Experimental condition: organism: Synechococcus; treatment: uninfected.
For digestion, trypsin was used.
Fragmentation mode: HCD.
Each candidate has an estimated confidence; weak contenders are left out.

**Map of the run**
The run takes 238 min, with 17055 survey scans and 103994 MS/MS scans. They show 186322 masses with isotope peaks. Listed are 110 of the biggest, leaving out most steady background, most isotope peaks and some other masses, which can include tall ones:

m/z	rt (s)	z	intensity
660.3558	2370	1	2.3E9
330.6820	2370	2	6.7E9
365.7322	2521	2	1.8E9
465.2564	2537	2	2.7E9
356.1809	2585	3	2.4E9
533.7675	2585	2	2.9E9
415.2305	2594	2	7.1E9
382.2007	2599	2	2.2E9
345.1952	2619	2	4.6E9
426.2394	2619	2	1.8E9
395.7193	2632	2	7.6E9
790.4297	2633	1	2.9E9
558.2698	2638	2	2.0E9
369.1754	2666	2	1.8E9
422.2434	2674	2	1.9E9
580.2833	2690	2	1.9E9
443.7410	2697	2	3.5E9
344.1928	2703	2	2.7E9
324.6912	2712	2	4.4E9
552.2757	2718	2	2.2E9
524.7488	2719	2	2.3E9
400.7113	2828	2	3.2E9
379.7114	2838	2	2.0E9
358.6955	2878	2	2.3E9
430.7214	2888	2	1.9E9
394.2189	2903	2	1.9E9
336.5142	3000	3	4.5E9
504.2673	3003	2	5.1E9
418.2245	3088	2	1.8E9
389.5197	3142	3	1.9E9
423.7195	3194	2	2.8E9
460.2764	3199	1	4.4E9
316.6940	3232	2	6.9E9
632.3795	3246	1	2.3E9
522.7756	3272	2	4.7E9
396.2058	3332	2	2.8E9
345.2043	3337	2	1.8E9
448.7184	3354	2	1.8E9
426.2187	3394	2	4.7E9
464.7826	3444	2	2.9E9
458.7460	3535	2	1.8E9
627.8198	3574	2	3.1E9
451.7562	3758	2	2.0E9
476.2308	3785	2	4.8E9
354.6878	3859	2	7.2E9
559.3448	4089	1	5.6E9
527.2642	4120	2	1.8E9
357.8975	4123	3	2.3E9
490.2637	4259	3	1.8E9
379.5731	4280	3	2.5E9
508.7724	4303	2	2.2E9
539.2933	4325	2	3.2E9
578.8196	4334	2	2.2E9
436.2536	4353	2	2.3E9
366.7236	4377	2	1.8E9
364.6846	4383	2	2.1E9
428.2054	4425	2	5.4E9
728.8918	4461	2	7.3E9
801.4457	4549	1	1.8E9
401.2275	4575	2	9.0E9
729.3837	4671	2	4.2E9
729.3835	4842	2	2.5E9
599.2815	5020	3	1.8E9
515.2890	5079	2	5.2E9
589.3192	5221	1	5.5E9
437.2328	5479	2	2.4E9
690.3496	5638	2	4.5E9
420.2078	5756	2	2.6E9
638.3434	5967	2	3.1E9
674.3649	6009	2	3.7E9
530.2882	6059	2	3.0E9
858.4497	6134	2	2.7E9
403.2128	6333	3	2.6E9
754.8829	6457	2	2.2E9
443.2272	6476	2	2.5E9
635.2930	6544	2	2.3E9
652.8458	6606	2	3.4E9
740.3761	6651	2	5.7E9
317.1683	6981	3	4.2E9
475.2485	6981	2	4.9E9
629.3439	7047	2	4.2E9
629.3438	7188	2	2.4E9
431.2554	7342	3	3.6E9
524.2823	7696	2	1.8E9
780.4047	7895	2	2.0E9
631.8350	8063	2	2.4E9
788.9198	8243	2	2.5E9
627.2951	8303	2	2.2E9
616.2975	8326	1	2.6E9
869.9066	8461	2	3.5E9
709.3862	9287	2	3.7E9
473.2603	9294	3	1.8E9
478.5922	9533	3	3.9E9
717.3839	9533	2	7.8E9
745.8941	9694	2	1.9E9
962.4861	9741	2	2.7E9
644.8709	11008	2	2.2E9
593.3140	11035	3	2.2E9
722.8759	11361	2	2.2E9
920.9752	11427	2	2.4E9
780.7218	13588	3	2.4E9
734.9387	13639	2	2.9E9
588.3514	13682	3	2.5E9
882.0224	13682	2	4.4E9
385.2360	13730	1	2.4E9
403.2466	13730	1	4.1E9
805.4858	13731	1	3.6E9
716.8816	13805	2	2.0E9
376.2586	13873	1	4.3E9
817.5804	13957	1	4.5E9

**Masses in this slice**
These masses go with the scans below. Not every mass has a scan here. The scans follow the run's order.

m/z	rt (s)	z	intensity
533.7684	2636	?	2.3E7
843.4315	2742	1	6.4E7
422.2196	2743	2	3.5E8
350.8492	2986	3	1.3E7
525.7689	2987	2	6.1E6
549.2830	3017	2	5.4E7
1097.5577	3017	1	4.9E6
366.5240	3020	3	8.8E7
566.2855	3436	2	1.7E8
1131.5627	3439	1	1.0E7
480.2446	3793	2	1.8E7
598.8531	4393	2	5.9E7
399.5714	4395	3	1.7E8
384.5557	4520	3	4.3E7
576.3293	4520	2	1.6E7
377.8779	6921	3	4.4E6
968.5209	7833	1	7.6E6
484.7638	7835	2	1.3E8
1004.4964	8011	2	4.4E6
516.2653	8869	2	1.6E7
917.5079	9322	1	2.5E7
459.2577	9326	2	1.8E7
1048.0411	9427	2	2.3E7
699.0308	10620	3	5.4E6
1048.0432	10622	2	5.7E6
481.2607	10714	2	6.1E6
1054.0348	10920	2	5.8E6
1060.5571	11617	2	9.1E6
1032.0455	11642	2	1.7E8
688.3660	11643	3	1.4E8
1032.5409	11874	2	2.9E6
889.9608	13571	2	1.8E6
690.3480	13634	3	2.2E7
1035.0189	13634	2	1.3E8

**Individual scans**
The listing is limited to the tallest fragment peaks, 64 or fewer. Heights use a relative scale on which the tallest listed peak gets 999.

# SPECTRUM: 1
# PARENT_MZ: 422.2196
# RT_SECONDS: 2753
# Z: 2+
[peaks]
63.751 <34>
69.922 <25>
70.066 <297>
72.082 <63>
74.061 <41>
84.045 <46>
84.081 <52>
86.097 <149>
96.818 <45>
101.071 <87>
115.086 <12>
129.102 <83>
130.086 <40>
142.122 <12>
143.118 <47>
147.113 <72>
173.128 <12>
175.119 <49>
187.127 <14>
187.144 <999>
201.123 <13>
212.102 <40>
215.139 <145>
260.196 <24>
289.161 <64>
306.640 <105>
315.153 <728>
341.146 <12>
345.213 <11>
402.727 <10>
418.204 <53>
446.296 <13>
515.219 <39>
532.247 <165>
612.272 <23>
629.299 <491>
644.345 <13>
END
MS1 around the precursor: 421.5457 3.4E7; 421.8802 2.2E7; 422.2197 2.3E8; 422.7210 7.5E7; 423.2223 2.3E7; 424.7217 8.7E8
Peptide: TLPNENR - firm
Labelled peaks: y(1) at 175.119 | y(2) at 289.161 | y(3) at 418.204 | y(4) at 532.247 | y(5) at 629.299 | y(5)^2 at 315.153 | b(2) at 215.139 | y(4)-NH3 at 515.219 | y(5)-NH3 at 612.272 | y(5)-NH3^2 at 306.640 | a(1) at 74.061 | a(2) at 187.144 | int(PN) at 212.102 | int(PNE) at 341.146 | imm P at 70.066 | imm E-H2O at 84.045 | imm L/I at 86.097

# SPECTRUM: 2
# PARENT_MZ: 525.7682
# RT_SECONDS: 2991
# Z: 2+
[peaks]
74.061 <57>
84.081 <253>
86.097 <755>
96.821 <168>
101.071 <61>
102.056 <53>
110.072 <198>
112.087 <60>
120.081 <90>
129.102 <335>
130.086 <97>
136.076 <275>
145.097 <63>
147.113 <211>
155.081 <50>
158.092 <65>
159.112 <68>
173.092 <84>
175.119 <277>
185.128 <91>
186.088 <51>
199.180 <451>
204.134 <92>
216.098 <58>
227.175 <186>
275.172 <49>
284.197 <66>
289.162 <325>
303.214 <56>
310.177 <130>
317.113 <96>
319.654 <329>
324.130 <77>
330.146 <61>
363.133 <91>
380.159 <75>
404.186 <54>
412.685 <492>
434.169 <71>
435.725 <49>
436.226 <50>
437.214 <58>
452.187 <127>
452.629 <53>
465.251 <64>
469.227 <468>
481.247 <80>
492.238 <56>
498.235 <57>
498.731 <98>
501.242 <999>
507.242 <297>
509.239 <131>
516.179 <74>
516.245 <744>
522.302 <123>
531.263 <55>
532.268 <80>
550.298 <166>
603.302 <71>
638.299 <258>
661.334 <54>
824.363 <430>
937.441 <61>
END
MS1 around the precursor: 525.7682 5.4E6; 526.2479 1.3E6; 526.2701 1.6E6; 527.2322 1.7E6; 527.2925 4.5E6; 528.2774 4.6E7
Peptide: LLGEHPDGGR - firm
Labelled peaks: y(1) at 175.119 | y(3) at 289.162 | y(4) at 404.186 | y(5) at 501.242 | y(6) at 638.299 | y(6)^2 at 319.654 | y(8) at 824.363 | y(8)^2 at 412.685 | y(9) at 937.441 | y(9)^2 at 469.227 | b(2) at 227.175 | b(3) at 284.197 | b(5) at 550.298 | y(1)-NH3 at 158.092 | a(2) at 199.180 | a(5) at 522.302 | int(GEH) at 324.130 | int(LGEH) at 437.214 | imm L/I at 86.097 | imm E at 102.056 | imm H at 110.072 | imm R-NH3 at 112.087

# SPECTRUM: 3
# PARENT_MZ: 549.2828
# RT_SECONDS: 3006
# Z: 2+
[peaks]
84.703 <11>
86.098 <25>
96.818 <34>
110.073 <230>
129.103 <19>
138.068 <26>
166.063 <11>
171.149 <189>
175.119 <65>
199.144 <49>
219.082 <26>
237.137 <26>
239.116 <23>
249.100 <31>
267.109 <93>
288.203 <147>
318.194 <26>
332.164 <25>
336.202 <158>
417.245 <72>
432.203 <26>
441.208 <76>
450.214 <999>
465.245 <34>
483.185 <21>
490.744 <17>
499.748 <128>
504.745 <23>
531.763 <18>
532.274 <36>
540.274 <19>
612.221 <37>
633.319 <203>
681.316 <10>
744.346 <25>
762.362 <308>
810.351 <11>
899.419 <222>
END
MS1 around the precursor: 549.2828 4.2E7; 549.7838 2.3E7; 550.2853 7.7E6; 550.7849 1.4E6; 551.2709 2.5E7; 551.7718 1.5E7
Peptide: VVHETDELR - firm
Labelled peaks: y(1) at 175.119 | y(2) at 288.203 | y(3) at 417.245 | y(4) at 532.274 | y(5) at 633.319 | y(6) at 762.362 | y(7) at 899.419 | y(7)^2 at 450.214 | y(8)^2 at 499.748 | b(2) at 199.144 | b(3) at 336.202 | b(4) at 465.245 | b(6) at 681.316 | y(6)-H2O at 744.346 | y(7)-H2O^2 at 441.208 | y(8)-H2O^2 at 490.744 | b(3)-H2O at 318.194 | a(2) at 171.149 | p-H2O^2 at 540.274 | int(VH) at 237.137 | int(HE-H2O) at 249.100 | int(HE) at 267.109 | int(HETD) at 483.185 | imm H at 110.073

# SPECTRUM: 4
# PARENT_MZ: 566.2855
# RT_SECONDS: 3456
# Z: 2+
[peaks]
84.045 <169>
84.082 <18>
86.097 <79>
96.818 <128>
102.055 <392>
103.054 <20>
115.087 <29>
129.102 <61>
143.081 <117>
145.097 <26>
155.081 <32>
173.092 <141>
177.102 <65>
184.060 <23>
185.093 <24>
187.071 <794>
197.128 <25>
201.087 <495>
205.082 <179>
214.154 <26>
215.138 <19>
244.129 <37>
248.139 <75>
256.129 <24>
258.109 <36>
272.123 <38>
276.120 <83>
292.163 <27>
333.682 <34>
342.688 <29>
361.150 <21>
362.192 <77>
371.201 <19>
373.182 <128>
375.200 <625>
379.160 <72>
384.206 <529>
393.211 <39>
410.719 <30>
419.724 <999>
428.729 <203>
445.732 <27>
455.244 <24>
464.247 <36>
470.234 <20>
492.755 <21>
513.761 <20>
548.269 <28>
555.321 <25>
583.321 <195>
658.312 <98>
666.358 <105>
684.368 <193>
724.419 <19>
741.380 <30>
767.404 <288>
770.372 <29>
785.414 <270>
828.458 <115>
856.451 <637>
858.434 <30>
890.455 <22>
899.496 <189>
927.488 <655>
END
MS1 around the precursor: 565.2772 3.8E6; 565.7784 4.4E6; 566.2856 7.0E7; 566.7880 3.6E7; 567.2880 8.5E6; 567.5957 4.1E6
Peptide: RSEPLTTAAEG - firm
Labelled peaks: y(2) at 205.082 | y(3) at 276.120 | b(3) at 373.182 | b(4) at 470.234 | b(5) at 583.321 | b(5)^2 at 292.163 | b(6) at 684.368 | b(6)^2 at 342.688 | b(7) at 785.414 | b(7)^2 at 393.211 | b(8) at 856.451 | b(8)^2 at 428.729 | b(9) at 927.488 | b(9)^2 at 464.247 | y(2)-H2O at 187.071 | y(3)-H2O at 258.109 | y(8)-H2O at 741.380 | b(6)-H2O at 666.358 | b(6)-H2O^2 at 333.682 | b(7)-H2O at 767.404 | b(7)-H2O^2 at 384.206 | b(8)-H2O^2 at 419.724 | b(9)-H2O^2 at 455.244 | a(5) at 555.321 | a(8) at 828.458 | a(9) at 899.496 | int(AA-CO) at 115.087 | int(AA) at 143.081 | int(TA-CO) at 145.097 | int(TA-H2O) at 155.081 | int(TA) at 173.092 | int(LT-H2O) at 197.128 | int(AE) at 201.087 | int(LT) at 215.138 | int(TAA) at 244.129 | int(AAE) at 272.123 | imm E-H2O at 84.045 | imm L/I at 86.097 | imm E at 102.055

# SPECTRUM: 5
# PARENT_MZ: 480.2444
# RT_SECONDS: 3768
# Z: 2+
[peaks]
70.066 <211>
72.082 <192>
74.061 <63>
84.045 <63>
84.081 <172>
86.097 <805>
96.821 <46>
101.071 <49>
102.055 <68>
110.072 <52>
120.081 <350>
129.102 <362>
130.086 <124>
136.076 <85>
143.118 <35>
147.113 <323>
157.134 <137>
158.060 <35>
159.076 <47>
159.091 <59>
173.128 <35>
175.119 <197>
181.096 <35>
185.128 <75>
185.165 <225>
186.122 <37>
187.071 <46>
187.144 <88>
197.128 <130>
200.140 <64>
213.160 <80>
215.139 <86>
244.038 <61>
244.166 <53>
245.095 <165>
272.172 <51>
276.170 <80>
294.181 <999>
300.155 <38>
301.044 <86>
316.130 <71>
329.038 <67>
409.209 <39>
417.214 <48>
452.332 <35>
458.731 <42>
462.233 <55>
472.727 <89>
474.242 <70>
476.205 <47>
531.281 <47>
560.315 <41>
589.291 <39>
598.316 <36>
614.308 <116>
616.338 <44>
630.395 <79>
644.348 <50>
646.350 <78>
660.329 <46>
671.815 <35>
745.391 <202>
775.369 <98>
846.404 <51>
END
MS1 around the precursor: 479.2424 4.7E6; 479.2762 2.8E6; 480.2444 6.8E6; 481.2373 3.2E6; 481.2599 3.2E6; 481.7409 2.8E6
Peptide: LADAIN[+0.9840]EGR - fair
Labelled peaks: y(1) at 175.119 | y(4) at 476.205 | y(5) at 589.291 | y(6) at 660.329 | y(7) at 775.369 | y(8) at 846.404 | b(2) at 185.128 | b(3) at 300.155 | a(2) at 157.134 | imm E-H2O at 84.045 | imm L/I at 86.097 | imm E at 102.055

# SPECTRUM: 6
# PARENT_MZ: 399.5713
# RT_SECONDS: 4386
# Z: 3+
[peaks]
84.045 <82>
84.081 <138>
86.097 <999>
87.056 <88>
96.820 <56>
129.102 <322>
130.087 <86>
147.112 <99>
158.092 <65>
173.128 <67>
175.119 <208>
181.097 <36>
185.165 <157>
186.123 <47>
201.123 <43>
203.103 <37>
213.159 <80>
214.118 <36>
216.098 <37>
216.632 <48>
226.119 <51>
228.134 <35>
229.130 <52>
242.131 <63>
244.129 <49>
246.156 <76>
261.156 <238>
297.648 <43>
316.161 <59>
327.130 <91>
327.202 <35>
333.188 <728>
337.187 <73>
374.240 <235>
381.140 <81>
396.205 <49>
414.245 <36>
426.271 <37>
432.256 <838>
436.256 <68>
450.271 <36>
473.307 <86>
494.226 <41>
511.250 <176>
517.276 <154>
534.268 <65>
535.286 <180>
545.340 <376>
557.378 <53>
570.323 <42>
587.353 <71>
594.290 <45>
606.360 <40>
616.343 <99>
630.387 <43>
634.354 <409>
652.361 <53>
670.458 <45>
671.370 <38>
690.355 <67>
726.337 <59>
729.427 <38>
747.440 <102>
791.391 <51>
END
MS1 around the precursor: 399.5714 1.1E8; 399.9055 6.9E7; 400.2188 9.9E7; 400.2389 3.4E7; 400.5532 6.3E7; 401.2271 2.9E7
Peptide: EPKPTVLVSAR - firm
Labelled peaks: y(1) at 175.119 | y(2) at 246.156 | y(3) at 333.188 | y(4) at 432.256 | y(4)^2 at 216.632 | y(5) at 545.340 | b(6) at 652.361 | y(1)-NH3 at 158.092 | y(2)-NH3 at 229.130 | y(3)-NH3 at 316.161 | y(4)-H2O at 414.245 | b(3)-H2O at 337.187 | b(5)-H2O at 535.286 | b(6)-H2O at 634.354 | b(7)-H2O at 747.440 | a(3) at 327.202 | int(TV-CO) at 173.128 | int(VL-CO) at 185.165 | int(TV) at 201.123 | int(VL) at 213.159 | int(KPTV) at 426.271 | imm E-H2O at 84.045 | imm K-NH3 at 84.081 | imm L/I at 86.097

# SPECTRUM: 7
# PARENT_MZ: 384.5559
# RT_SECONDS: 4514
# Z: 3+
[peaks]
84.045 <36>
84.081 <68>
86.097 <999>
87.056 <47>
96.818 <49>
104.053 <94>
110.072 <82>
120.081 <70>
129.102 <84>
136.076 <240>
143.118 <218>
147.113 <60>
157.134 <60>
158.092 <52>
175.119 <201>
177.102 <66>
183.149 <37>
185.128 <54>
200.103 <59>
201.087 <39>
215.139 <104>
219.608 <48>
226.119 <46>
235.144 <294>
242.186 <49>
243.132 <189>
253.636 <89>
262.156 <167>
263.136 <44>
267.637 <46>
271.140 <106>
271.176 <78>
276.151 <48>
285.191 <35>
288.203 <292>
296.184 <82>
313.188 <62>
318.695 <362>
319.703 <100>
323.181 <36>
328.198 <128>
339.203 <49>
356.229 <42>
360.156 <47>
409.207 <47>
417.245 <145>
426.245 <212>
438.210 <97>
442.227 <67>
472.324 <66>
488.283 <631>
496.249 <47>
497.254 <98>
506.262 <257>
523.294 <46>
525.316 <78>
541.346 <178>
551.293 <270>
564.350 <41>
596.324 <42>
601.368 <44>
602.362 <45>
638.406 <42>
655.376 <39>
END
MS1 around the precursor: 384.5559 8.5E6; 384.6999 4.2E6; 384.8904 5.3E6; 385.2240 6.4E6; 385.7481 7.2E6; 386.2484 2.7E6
Peptide: [+57.0215]-HKDLIAEIR - tentative; or H[+57.0215]KDLIAEIR - speculative; or HK[+57.0215]DLIAEIR - speculative
These differ only in where the modification sits.
Labelled peaks for the first candidate: y(1) at 175.119 | y(2) at 288.203 | y(3) at 417.245 | y(4) at 488.283 | y(5) at 601.368 | b(2) at 323.181 | b(3) at 438.210 | b(3)^2 at 219.608 | b(4) at 551.293 | b(4)^2 at 276.151 | y(1)-NH3 at 158.092 | y(2)-NH3 at 271.176 | b(4)-NH3^2 at 267.637 | int(IA-CO) at 157.134 | int(IA) at 185.128 | int(AE) at 201.087 | int(EI-CO) at 215.139 | int(EI) at 243.132 | imm E-H2O at 84.045 | imm K-NH3 at 84.081 | imm L/I at 86.097 | imm H at 110.072

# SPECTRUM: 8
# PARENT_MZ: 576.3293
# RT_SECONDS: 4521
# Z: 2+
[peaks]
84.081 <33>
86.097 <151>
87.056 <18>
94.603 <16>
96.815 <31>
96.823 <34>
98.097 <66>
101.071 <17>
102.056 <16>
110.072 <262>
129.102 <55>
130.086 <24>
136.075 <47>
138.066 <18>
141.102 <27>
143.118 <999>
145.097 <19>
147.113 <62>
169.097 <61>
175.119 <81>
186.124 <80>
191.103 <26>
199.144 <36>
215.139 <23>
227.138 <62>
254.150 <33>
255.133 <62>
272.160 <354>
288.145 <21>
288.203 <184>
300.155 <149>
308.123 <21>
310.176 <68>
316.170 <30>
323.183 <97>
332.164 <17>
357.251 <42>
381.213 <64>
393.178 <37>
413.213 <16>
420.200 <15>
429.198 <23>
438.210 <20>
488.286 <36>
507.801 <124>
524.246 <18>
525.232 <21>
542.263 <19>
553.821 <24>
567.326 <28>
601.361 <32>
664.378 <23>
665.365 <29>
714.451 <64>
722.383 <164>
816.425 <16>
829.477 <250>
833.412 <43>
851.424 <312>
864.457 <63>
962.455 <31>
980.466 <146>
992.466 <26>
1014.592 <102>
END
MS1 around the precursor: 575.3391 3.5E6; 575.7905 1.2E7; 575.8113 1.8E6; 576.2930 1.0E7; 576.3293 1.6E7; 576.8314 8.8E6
Peptide: HK[+57.0215]DLIAEIR - good
Labelled peaks: y(1) at 175.119 | y(2) at 288.203 | y(4) at 488.286 | y(5) at 601.361 | y(6) at 714.451 | y(7) at 829.477 | y(8) at 1014.592 | y(8)^2 at 507.801 | b(2) at 323.183 | b(3) at 438.210 | b(5) at 664.378 | b(7) at 864.457 | b(3)-H2O at 420.200 | p-H2O^2 at 567.326 | imm L/I at 86.097 | imm E at 102.056 | imm H at 110.072

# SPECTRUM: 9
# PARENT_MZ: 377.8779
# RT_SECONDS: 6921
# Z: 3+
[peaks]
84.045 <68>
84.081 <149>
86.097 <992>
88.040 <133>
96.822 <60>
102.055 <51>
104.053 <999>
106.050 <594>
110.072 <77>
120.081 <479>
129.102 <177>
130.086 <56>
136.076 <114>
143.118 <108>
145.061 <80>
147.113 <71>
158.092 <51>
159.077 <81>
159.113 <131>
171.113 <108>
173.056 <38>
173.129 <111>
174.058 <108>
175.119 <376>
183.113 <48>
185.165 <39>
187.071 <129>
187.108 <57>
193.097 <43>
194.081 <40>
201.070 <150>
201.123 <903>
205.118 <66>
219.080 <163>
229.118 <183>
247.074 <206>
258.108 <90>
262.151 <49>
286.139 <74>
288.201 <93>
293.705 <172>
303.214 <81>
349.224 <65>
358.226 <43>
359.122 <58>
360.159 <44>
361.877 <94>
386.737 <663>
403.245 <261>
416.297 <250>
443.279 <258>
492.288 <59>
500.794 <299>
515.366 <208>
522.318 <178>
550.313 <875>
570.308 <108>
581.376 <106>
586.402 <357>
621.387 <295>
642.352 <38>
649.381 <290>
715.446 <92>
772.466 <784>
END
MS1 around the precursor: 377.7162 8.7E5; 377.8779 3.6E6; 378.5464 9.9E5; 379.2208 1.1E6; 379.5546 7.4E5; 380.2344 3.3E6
Peptide: MDIGEAVLKR - firm
Labelled peaks: y(1) at 175.119 | y(2) at 303.214 | y(3) at 416.297 | y(4) at 515.366 | y(5) at 586.402 | y(5)^2 at 293.705 | y(6) at 715.446 | y(6)^2 at 358.226 | y(7) at 772.466 | y(7)^2 at 386.737 | y(8)^2 at 443.279 | y(9)^2 at 500.794 | b(2) at 247.074 | b(3) at 360.159 | y(1)-NH3 at 158.092 | y(6)-H2O^2 at 349.224 | a(2) at 219.080 | int(IG-CO) at 143.118 | int(GE-CO) at 159.077 | int(IG) at 171.113 | int(GE) at 187.071 | int(DI-CO) at 201.123 | int(DI) at 229.118 | int(GEA) at 258.108 | int(DIG) at 286.139 | imm E-H2O at 84.045 | imm K-NH3 at 84.081 | imm L/I at 86.097 | imm D at 88.040 | imm E at 102.055 | imm M at 104.053

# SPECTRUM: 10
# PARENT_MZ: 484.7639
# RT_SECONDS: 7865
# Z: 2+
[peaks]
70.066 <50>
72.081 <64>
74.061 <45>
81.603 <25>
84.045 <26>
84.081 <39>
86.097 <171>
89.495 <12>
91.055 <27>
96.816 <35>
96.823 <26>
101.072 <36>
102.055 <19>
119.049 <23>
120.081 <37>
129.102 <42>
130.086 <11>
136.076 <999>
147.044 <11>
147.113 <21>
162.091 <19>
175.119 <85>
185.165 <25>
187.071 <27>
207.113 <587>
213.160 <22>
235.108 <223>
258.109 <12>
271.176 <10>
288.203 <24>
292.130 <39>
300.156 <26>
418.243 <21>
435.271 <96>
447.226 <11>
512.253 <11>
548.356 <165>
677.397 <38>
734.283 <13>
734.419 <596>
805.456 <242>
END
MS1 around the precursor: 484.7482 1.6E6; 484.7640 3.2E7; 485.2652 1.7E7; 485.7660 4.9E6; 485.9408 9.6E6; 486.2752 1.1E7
Peptide: YAGEIFLR - firm
Labelled peaks: y(1) at 175.119 | y(2) at 288.203 | y(3) at 435.271 | y(4) at 548.356 | y(5) at 677.397 | y(6) at 734.419 | y(7) at 805.456 | b(2) at 235.108 | b(3) at 292.130 | y(2)-NH3 at 271.176 | y(3)-NH3 at 418.243 | a(2) at 207.113 | int(GE) at 187.071 | int(AGE) at 258.109 | int(GEI) at 300.156 | int(GEIF) at 447.226 | imm E-H2O at 84.045 | imm L/I at 86.097 | imm E at 102.055 | imm F at 120.081 | imm Y at 136.076

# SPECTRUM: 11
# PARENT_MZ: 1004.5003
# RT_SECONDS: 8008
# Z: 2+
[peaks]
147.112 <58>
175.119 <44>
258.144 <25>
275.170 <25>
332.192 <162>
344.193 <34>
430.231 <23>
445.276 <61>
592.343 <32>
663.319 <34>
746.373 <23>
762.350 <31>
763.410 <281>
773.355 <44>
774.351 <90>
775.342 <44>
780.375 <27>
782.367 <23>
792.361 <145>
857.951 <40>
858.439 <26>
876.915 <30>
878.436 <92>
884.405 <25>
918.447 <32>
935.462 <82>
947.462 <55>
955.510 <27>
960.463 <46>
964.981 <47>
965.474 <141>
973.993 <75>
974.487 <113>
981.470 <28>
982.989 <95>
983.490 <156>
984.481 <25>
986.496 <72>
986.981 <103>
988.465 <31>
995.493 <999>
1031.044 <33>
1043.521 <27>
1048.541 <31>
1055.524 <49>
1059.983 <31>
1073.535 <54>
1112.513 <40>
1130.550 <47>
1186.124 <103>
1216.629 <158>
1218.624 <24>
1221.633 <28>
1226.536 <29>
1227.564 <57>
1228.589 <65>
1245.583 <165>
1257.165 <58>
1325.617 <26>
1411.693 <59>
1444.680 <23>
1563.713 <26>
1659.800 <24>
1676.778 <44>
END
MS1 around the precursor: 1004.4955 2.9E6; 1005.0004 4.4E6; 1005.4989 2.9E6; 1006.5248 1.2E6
Peptide: not identified

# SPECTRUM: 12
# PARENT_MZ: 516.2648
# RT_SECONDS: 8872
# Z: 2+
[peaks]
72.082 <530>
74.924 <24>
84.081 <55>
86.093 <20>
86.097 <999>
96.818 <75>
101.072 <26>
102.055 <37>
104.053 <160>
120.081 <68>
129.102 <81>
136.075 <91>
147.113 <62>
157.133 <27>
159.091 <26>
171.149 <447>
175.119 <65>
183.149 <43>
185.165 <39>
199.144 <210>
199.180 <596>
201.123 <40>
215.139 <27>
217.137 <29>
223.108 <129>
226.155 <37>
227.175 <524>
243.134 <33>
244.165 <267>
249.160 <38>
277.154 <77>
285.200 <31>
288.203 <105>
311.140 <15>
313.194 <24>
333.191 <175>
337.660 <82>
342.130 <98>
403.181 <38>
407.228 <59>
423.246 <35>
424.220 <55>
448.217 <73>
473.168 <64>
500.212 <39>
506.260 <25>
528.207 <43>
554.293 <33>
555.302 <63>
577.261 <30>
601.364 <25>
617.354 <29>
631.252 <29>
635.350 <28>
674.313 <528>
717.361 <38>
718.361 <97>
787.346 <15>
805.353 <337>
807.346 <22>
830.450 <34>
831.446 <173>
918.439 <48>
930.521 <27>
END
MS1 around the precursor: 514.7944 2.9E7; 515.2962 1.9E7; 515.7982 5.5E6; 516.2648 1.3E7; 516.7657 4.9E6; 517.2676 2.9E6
Peptide: LLMPEDWK - firm
Labelled peaks: y(1) at 147.113 | y(2) at 333.191 | y(3) at 448.217 | y(4) at 577.261 | y(5) at 674.313 | y(5)^2 at 337.660 | y(6) at 805.353 | y(6)^2 at 403.181 | y(7) at 918.439 | b(2) at 227.175 | y(1)-H2O at 129.102 | y(6)-H2O at 787.346 | a(2) at 199.180 | int(PED) at 342.130 | int(MPED) at 473.168 | int(PEDW) at 528.207 | imm K-NH3 at 84.081 | imm L/I at 86.097 | imm E at 102.055 | imm M at 104.053 | imm W at 159.091

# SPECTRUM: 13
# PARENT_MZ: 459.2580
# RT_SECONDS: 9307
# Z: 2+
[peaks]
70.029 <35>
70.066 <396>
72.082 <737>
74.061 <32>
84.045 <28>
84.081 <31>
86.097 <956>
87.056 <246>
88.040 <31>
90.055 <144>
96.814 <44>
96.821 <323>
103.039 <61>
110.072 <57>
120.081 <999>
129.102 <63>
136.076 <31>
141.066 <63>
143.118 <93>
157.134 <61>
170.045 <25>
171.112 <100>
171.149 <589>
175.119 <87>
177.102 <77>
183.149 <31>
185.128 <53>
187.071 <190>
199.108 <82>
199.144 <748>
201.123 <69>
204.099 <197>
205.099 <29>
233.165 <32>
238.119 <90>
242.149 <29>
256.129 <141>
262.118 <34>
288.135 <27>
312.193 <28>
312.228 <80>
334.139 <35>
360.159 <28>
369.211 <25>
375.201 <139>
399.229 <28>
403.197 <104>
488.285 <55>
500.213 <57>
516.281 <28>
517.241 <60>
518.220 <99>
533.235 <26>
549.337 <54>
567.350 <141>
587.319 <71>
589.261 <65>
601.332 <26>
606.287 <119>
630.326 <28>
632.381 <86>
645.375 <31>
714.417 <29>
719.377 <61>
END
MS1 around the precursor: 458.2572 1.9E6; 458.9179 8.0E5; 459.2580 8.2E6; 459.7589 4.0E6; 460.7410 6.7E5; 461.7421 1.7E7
Peptide: VVLPTGFNA - good
Labelled peaks: y(1) at 90.055 | y(2) at 204.099 | y(6) at 606.287 | y(7) at 719.377 | b(2) at 199.144 | b(3) at 312.228 | b(6) at 567.350 | b(7) at 714.417 | y(2)-NH3 at 187.071 | y(3)-NH3 at 334.139 | y(6)-NH3 at 589.261 | b(6)-H2O at 549.337 | a(2) at 171.149 | int(PT-CO) at 171.112 | int(GF-CO) at 177.102 | int(PT) at 199.108 | int(GF) at 205.099 | int(PTG-H2O) at 238.119 | int(PTG) at 256.129 | int(FN) at 262.118 | int(LPT) at 312.193 | int(LPTG) at 369.211 | int(PTGF) at 403.197 | int(PTGFN) at 517.241 | imm P at 70.066 | imm V at 72.082 | imm T at 74.061 | imm L/I at 86.097 | imm N at 87.056 | imm F at 120.081

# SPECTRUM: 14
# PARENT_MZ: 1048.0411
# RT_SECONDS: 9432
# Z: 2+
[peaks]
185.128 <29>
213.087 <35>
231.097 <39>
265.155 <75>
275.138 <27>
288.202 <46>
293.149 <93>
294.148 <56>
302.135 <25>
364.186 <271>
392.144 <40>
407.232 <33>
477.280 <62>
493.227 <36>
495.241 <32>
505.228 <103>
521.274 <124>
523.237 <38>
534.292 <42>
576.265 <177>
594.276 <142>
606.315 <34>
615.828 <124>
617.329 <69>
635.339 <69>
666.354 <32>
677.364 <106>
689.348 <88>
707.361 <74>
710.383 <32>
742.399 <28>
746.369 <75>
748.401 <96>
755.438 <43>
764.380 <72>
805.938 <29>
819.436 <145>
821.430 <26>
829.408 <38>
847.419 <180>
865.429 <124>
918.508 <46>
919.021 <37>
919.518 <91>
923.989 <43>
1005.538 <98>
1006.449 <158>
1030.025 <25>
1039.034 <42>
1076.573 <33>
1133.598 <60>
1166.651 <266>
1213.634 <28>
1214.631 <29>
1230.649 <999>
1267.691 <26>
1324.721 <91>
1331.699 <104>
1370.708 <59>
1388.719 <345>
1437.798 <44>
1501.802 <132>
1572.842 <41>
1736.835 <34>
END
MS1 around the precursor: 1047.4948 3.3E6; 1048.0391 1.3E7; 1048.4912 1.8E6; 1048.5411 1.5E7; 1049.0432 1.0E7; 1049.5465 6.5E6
Peptide: no peptide assigned

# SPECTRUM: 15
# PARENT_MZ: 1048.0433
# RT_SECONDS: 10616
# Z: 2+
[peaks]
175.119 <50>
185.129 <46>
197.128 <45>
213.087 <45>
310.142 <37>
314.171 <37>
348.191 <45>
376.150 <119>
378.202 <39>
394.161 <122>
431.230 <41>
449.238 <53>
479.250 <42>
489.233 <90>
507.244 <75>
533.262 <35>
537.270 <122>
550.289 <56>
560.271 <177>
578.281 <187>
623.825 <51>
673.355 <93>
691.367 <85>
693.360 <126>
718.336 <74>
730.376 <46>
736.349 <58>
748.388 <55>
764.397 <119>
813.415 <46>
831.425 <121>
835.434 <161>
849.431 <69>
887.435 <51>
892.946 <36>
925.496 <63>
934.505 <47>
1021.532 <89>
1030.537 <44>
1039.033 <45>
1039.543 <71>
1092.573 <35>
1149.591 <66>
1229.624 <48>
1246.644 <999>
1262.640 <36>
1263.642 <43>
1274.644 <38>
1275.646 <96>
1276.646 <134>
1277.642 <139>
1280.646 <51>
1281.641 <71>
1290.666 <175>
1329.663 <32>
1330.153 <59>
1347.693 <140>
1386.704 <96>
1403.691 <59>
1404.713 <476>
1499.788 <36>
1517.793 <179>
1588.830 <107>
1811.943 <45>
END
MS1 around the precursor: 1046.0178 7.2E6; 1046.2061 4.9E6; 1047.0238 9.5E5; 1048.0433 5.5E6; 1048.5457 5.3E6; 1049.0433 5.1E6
Peptide: ETYLALGTPGASVAAGVNLM[+31.9898]K - good
Labelled peaks: y(2) at 310.142 | y(4) at 537.270 | y(6) at 693.360 | y(7) at 764.397 | y(8) at 835.434 | y(9) at 934.505 | y(10) at 1021.532 | y(11) at 1092.573 | y(12) at 1149.591 | y(13) at 1246.644 | y(13)^2 at 623.825 | y(14) at 1347.693 | y(15) at 1404.713 | y(16) at 1517.793 | y(17) at 1588.830 | b(3) at 394.161 | b(4) at 507.244 | b(5) at 578.281 | b(6) at 691.367 | b(7) at 748.388 | b(8) at 849.431 | y(13)-NH3 at 1229.624 | y(15)-H2O at 1386.704 | y(16)-H2O at 1499.788 | b(2)-H2O at 213.087 | b(3)-H2O at 376.150 | b(4)-H2O at 489.233 | b(5)-H2O at 560.271 | b(6)-H2O at 673.355 | b(7)-H2O at 730.376 | b(8)-H2O at 831.425 | a(4) at 479.250 | a(5) at 550.289 | p-H2O^2 at 1039.033 | int(LA) at 185.129 | int(YLA) at 348.191 | int(TYL) at 378.202 | int(TYLA) at 449.238 | p-H2O^2 13C at 1039.543

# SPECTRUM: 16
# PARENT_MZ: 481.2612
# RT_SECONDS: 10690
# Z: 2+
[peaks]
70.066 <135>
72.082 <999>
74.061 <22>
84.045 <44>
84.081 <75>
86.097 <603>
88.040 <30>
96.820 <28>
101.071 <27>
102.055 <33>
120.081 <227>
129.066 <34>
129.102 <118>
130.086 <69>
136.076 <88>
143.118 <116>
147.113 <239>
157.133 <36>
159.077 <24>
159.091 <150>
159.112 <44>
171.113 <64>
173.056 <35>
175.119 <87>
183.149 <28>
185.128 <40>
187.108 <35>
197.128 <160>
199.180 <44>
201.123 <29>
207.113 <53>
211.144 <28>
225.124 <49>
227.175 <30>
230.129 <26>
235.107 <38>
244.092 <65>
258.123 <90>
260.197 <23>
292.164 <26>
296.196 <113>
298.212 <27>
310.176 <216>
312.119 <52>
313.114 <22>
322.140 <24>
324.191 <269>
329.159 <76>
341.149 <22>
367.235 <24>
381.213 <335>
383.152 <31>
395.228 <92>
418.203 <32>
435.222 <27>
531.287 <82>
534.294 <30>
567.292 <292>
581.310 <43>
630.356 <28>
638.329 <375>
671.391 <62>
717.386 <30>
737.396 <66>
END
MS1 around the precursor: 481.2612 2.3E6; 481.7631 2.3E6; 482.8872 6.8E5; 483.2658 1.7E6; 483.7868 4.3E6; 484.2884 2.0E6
Peptide: [-17.0265]-QLVAWAYK - firm
Labelled peaks: y(1) at 147.113 | y(2) at 310.176 | y(3) at 381.213 | y(4) at 567.292 | y(5) at 638.329 | y(6) at 737.396 | b(2) at 225.124 | b(3) at 324.191 | b(4) at 395.228 | b(5) at 581.310 | y(1)-H2O at 129.102 | y(1)-NH3 at 130.086 | y(2)-H2O at 292.164 | b(2)-H2O at 207.113 | a(1) at 84.045 | a(2) at 197.128 | a(3) at 296.196 | a(4) at 367.235 | int(VA-CO) at 143.118 | int(VA) at 171.113 | int(AW-CO) at 230.129 | int(AY) at 235.107 | int(AW) at 258.123 | int(AWA) at 329.159 | imm V at 72.082 | imm K-NH3 at 84.081 | imm L/I at 86.097 | imm Q at 101.071 | imm Y at 136.076 | imm W at 159.091

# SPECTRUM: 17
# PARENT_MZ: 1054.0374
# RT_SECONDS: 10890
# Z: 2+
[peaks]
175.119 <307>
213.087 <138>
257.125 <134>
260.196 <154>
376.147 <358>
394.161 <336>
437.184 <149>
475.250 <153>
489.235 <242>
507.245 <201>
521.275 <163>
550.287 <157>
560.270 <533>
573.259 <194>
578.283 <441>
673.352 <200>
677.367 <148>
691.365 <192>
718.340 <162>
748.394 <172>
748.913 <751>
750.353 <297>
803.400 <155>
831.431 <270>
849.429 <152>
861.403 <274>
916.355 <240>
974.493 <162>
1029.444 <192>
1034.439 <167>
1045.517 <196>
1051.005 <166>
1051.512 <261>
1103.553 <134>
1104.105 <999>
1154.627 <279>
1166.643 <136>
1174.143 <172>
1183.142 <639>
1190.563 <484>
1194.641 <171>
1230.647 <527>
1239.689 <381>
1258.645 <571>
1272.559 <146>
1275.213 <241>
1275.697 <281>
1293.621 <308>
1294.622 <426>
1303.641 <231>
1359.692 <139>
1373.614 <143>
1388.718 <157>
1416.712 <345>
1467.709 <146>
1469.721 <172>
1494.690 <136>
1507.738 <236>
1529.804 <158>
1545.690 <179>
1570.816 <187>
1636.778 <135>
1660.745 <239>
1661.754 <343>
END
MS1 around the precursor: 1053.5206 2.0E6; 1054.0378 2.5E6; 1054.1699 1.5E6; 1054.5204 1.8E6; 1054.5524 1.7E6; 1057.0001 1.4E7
Peptide: ETYLALGTPGAS[+27.9949]VAAGVNLM[+15.9949]K - speculative
Labelled peaks: y(4) at 521.275 | y(6) at 677.367 | y(13) at 1258.645 | y(15) at 1416.712 | y(16) at 1529.804 | b(3) at 394.161 | b(4) at 507.245 | b(5) at 578.283 | b(6) at 691.365 | b(7) at 748.394 | b(8) at 849.429 | b(14) at 1359.692 | y(13)-CH4SO at 1194.641 | b(2)-H2O at 213.087 | b(3)-H2O at 376.147 | b(4)-H2O at 489.235 | b(5)-H2O at 560.270 | b(6)-H2O at 673.352 | b(8)-H2O at 831.431 | b(16)-H2O at 1469.721 | a(5) at 550.287 | p-NH3^2 at 1045.517

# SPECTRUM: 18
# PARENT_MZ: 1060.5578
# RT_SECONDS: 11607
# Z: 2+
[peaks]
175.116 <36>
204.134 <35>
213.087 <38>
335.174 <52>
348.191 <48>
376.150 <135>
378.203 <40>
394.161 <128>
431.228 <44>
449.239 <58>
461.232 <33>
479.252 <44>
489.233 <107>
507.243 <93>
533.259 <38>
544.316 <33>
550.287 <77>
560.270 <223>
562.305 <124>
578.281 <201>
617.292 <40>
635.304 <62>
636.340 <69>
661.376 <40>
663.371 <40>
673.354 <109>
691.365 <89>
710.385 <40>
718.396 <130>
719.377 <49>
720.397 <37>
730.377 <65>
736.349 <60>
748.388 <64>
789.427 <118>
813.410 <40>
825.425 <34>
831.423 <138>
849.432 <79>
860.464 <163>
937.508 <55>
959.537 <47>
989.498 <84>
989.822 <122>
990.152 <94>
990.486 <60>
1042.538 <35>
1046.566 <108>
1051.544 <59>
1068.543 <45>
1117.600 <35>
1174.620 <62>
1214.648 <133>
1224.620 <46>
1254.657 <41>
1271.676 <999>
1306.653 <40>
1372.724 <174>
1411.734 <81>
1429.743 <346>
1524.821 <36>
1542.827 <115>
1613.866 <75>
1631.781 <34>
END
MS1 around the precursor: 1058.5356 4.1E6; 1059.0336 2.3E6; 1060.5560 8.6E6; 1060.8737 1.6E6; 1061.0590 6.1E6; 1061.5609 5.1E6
Peptide: ETYLALGTPGASVAAGVNLM[+57.0215]K - tentative; or ETYLALGTPGASVAAGVNLMK[+57.0215] - speculative
These differ only in where the modification sits.
Labelled peaks for the first candidate: y(2) at 335.174 | y(4) at 562.305 | y(6) at 718.396 | y(7) at 789.427 | y(8) at 860.464 | y(9) at 959.537 | y(10) at 1046.566 | y(11) at 1117.600 | y(12) at 1174.620 | y(13) at 1271.676 | y(13)^2 at 636.340 | y(14) at 1372.724 | y(15) at 1429.743 | y(16) at 1542.827 | y(17) at 1613.866 | b(3) at 394.161 | b(4) at 507.243 | b(5) at 578.281 | b(6) at 691.365 | b(7) at 748.388 | b(8) at 849.432 | y(3)-NH3 at 431.228 | y(13)-NH3 at 1254.657 | y(15)-H2O at 1411.734 | y(16)-H2O at 1524.821 | b(2)-H2O at 213.087 | b(3)-H2O at 376.150 | b(4)-H2O at 489.233 | b(5)-H2O at 560.270 | b(6)-H2O at 673.354 | b(7)-H2O at 730.377 | b(8)-H2O at 831.423 | a(4) at 479.252 | a(5) at 550.287 | a(6) at 663.371 | p-H2O^2 at 1051.544 | int(YLA) at 348.191 | int(TYL) at 378.203 | int(TYLA) at 449.239

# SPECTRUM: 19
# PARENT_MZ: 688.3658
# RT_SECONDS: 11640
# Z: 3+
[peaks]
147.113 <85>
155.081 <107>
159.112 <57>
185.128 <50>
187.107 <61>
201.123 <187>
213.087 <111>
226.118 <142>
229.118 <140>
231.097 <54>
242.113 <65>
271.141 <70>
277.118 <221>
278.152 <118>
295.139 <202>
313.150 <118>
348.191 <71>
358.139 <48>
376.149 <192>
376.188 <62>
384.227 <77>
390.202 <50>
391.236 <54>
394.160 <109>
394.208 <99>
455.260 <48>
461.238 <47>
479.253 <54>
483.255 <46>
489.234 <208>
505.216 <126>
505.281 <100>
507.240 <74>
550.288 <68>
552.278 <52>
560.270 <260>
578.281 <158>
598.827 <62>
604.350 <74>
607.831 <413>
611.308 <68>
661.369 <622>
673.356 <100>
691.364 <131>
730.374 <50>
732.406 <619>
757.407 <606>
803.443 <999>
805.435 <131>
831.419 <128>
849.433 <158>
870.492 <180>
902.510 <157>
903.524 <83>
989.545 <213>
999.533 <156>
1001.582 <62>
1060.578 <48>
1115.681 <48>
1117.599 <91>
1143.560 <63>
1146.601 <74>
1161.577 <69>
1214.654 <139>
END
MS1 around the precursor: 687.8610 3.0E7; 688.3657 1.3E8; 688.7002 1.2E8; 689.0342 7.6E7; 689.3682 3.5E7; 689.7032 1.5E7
Relative to scan 15, the neutral mass is about 32.00 Da lighter. Shared peaks include that scan's b(3), b(4), b(5), b(6) and b(8). Moved by the same mass: that scan's y(2) to 278.152, y(4) to 505.281, y(6) to 661.369, y(7) to 732.406, y(8) to 803.443.
Peptide: ETYLALGTPGASVAAGVNLMK - firm
Labelled peaks: y(1) at 147.113 | y(2) at 278.152 | y(3) at 391.236 | y(4) at 505.281 | y(5) at 604.350 | y(6) at 661.369 | y(7) at 732.406 | y(8) at 803.443 | y(9) at 902.510 | y(10) at 989.545 | y(11) at 1060.578 | y(12) at 1117.599 | y(13) at 1214.654 | y(13)^2 at 607.831 | b(2) at 231.097 | b(3) at 394.160 | b(4) at 507.240 | b(5) at 578.281 | b(6) at 691.364 | b(8) at 849.433 | b(12) at 1161.577 | y(13)-H2O^2 at 598.827 | b(2)-H2O at 213.087 | b(3)-H2O at 376.149 | b(4)-H2O at 489.234 | b(5)-H2O at 560.270 | b(6)-H2O at 673.356 | b(7)-H2O at 730.374 | b(8)-H2O at 831.419 | b(12)-H2O at 1143.560 | a(5) at 550.288 | int(PG) at 155.081 | int(SV-CO) at 159.112 | int(LA) at 185.128 | int(SV) at 187.107 | int(PGA) at 226.118 | int(GVN) at 271.141 | int(GTPG) at 313.150 | int(YLA) at 348.191 | int(GVNL) at 384.227 | int(PGASVA) at 483.255

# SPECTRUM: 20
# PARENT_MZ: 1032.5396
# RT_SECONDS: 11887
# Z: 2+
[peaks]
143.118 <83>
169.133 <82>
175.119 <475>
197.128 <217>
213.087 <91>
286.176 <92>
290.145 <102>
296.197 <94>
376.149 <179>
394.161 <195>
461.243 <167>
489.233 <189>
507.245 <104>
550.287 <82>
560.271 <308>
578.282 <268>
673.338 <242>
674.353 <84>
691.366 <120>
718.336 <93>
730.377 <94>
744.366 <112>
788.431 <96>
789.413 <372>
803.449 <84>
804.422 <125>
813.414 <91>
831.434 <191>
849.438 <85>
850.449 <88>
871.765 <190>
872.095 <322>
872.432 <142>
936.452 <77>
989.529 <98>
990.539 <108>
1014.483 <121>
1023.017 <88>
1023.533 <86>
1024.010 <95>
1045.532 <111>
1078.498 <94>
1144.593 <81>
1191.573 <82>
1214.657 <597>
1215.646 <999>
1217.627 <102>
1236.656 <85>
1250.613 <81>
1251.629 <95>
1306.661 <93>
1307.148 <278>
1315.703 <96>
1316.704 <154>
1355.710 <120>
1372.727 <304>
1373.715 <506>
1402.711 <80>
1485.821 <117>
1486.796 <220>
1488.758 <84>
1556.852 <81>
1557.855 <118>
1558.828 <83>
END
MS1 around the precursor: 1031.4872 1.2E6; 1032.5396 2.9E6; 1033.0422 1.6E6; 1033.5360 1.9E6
Relative to scan 19, the neutral mass is about 0.99 Da heavier. The peaks in common include that scan's b(3), b(4), b(5), b(6) and b(8). Shifted by that mass: that scan's y(8) to 804.422, y(10) to 990.539, y(13) to 1215.646.
Peptide: ETYLALGTPGASVAAGVN[+0.9840]LMK - tentative
Labelled peaks: y(8) at 804.422 | y(10) at 990.539 | y(13) at 1215.646 | y(14) at 1316.704 | y(15) at 1373.715 | y(16) at 1486.796 | y(17) at 1557.855 | b(3) at 394.161 | b(4) at 507.245 | b(5) at 578.282 | b(6) at 691.366 | b(8) at 849.438 | b(15) at 1402.711 | b(17) at 1558.828 | y(15)-H2O at 1355.710 | b(2)-H2O at 213.087 | b(3)-H2O at 376.149 | b(4)-H2O at 489.233 | b(5)-H2O at 560.271 | b(7)-H2O at 730.377 | b(8)-H2O at 831.434 | a(5) at 550.287 | p-H2O^2 at 1023.533 | p-NH3^2 at 1024.010 | b(8) 13C at 850.449

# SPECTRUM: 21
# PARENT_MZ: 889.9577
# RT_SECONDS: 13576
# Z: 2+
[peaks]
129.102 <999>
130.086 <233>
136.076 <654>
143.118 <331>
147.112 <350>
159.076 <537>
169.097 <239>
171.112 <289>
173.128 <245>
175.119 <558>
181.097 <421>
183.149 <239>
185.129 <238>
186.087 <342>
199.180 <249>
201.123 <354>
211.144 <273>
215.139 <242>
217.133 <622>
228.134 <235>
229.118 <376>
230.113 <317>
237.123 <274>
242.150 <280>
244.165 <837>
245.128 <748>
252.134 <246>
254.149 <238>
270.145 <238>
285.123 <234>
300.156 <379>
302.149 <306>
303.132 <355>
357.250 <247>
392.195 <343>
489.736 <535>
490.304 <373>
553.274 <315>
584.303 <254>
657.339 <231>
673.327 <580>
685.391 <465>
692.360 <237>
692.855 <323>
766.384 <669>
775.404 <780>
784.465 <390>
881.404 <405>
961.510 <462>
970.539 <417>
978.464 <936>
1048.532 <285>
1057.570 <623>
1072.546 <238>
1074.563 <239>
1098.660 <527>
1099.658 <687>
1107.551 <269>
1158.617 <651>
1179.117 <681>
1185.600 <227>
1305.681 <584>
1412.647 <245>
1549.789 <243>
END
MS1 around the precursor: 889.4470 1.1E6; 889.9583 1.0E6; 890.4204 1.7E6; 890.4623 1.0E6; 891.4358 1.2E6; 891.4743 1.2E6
Peptide: SAAPFFTSWVAQELPK - firm
Labelled peaks: y(1) at 147.112 | y(2) at 244.165 | y(3) at 357.250 | y(6) at 685.391 | y(7) at 784.465 | y(8) at 970.539 | y(9) at 1057.570 | y(10) at 1158.617 | y(11) at 1305.681 | y(13) at 1549.789 | y(13)^2 at 775.404 | b(2) at 159.076 | b(3) at 230.113 | y(1)-H2O at 129.102 | y(1)-NH3 at 130.086 | int(PFF) at 392.195

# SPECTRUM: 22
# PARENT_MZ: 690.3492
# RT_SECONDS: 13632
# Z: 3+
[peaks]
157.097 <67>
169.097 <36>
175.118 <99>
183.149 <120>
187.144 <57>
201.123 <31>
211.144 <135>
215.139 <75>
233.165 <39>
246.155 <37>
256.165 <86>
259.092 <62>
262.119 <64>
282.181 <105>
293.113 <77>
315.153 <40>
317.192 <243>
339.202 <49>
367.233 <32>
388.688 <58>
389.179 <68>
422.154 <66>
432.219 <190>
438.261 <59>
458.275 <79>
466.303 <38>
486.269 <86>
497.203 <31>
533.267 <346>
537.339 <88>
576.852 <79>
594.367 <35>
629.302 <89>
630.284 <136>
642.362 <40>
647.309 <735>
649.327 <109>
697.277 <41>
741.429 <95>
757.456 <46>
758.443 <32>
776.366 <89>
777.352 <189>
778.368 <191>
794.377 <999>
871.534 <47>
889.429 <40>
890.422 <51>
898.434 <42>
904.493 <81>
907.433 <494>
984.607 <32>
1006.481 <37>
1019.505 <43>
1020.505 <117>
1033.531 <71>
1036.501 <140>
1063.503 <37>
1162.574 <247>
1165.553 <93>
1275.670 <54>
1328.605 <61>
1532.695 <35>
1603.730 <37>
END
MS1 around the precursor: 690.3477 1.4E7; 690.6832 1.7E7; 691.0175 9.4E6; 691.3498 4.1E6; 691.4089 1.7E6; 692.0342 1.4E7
Peptide: VGVPLAGFYEEIFNTDAAR - firm
Labelled peaks: y(1) at 175.118 | y(2) at 246.155 | y(3) at 317.192 | y(4) at 432.219 | y(5) at 533.267 | y(6) at 647.309 | y(7) at 794.377 | y(9) at 1036.501 | y(10) at 1165.553 | y(11) at 1328.605 | y(13) at 1532.695 | y(14) at 1603.730 | y(16)^2 at 907.433 | b(2) at 157.097 | b(3) at 256.165 | b(5) at 466.303 | b(6) at 537.339 | b(7) at 594.367 | b(8) at 741.429 | b(9) at 904.493 | b(10) at 1033.531 | b(11) at 1162.574 | b(12) at 1275.670 | y(6)-H2O at 629.302 | y(6)-NH3 at 630.284 | y(6)-H2O^2 at 315.153 | y(7)-H2O at 776.366 | y(7)-NH3 at 777.352 | y(7)-H2O^2 at 388.688 | y(7)-NH3^2 at 389.179 | y(16)-H2O^2 at 898.434 | int(PL-CO) at 183.149 | int(PL) at 211.144 | int(EE) at 259.092 | int(FN) at 262.119 | int(PLA) at 282.181 | int(YE) at 293.113 | int(PLAG) at 339.202 | int(GVPL) at 367.233 | int(YEE) at 422.154 | int(PLAGF) at 486.269 | int(GFYE) at 497.203

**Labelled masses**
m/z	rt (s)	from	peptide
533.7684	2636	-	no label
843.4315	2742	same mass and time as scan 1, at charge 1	TLPNENR
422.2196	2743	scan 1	TLPNENR
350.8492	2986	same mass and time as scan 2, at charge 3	LLGEHPDGGR
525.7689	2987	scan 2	LLGEHPDGGR
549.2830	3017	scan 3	VVHETDELR
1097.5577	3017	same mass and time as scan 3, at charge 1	VVHETDELR
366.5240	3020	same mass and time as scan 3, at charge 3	VVHETDELR
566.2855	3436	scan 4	RSEPLTTAAEG
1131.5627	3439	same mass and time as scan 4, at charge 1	RSEPLTTAAEG
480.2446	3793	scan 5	LADAIN[+0.9840]EGR (uncertain)
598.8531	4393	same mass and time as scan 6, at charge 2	EPKPTVLVSAR
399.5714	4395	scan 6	EPKPTVLVSAR
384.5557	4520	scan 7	[+57.0215]-HKDLIAEIR (uncertain)
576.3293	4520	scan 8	HK[+57.0215]DLIAEIR
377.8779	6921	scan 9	MDIGEAVLKR
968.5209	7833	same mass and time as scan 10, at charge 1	YAGEIFLR
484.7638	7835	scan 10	YAGEIFLR
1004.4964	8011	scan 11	no label
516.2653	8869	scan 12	LLMPEDWK
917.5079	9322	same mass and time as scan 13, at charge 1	VVLPTGFNA
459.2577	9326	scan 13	VVLPTGFNA
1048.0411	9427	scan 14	no label
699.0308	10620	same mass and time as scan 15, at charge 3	ETYLALGTPGASVAAGVNLM[+31.9898]K
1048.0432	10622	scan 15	ETYLALGTPGASVAAGVNLM[+31.9898]K
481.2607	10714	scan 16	[-17.0265]-QLVAWAYK
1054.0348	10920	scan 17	ETYLALGTPGAS[+27.9949]VAAGVNLM[+15.9949]K (only a guess)
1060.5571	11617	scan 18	ETYLALGTPGASVAAGVNLM[+57.0215]K (only a guess)
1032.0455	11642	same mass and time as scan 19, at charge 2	ETYLALGTPGASVAAGVNLMK
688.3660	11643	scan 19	ETYLALGTPGASVAAGVNLMK
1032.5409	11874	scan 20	ETYLALGTPGASVAAGVN[+0.9840]LMK (uncertain)
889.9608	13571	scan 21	SAAPFFTSWVAQELPK
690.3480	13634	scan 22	VGVPLAGFYEEIFNTDAAR
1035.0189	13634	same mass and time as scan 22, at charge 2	VGVPLAGFYEEIFNTDAAR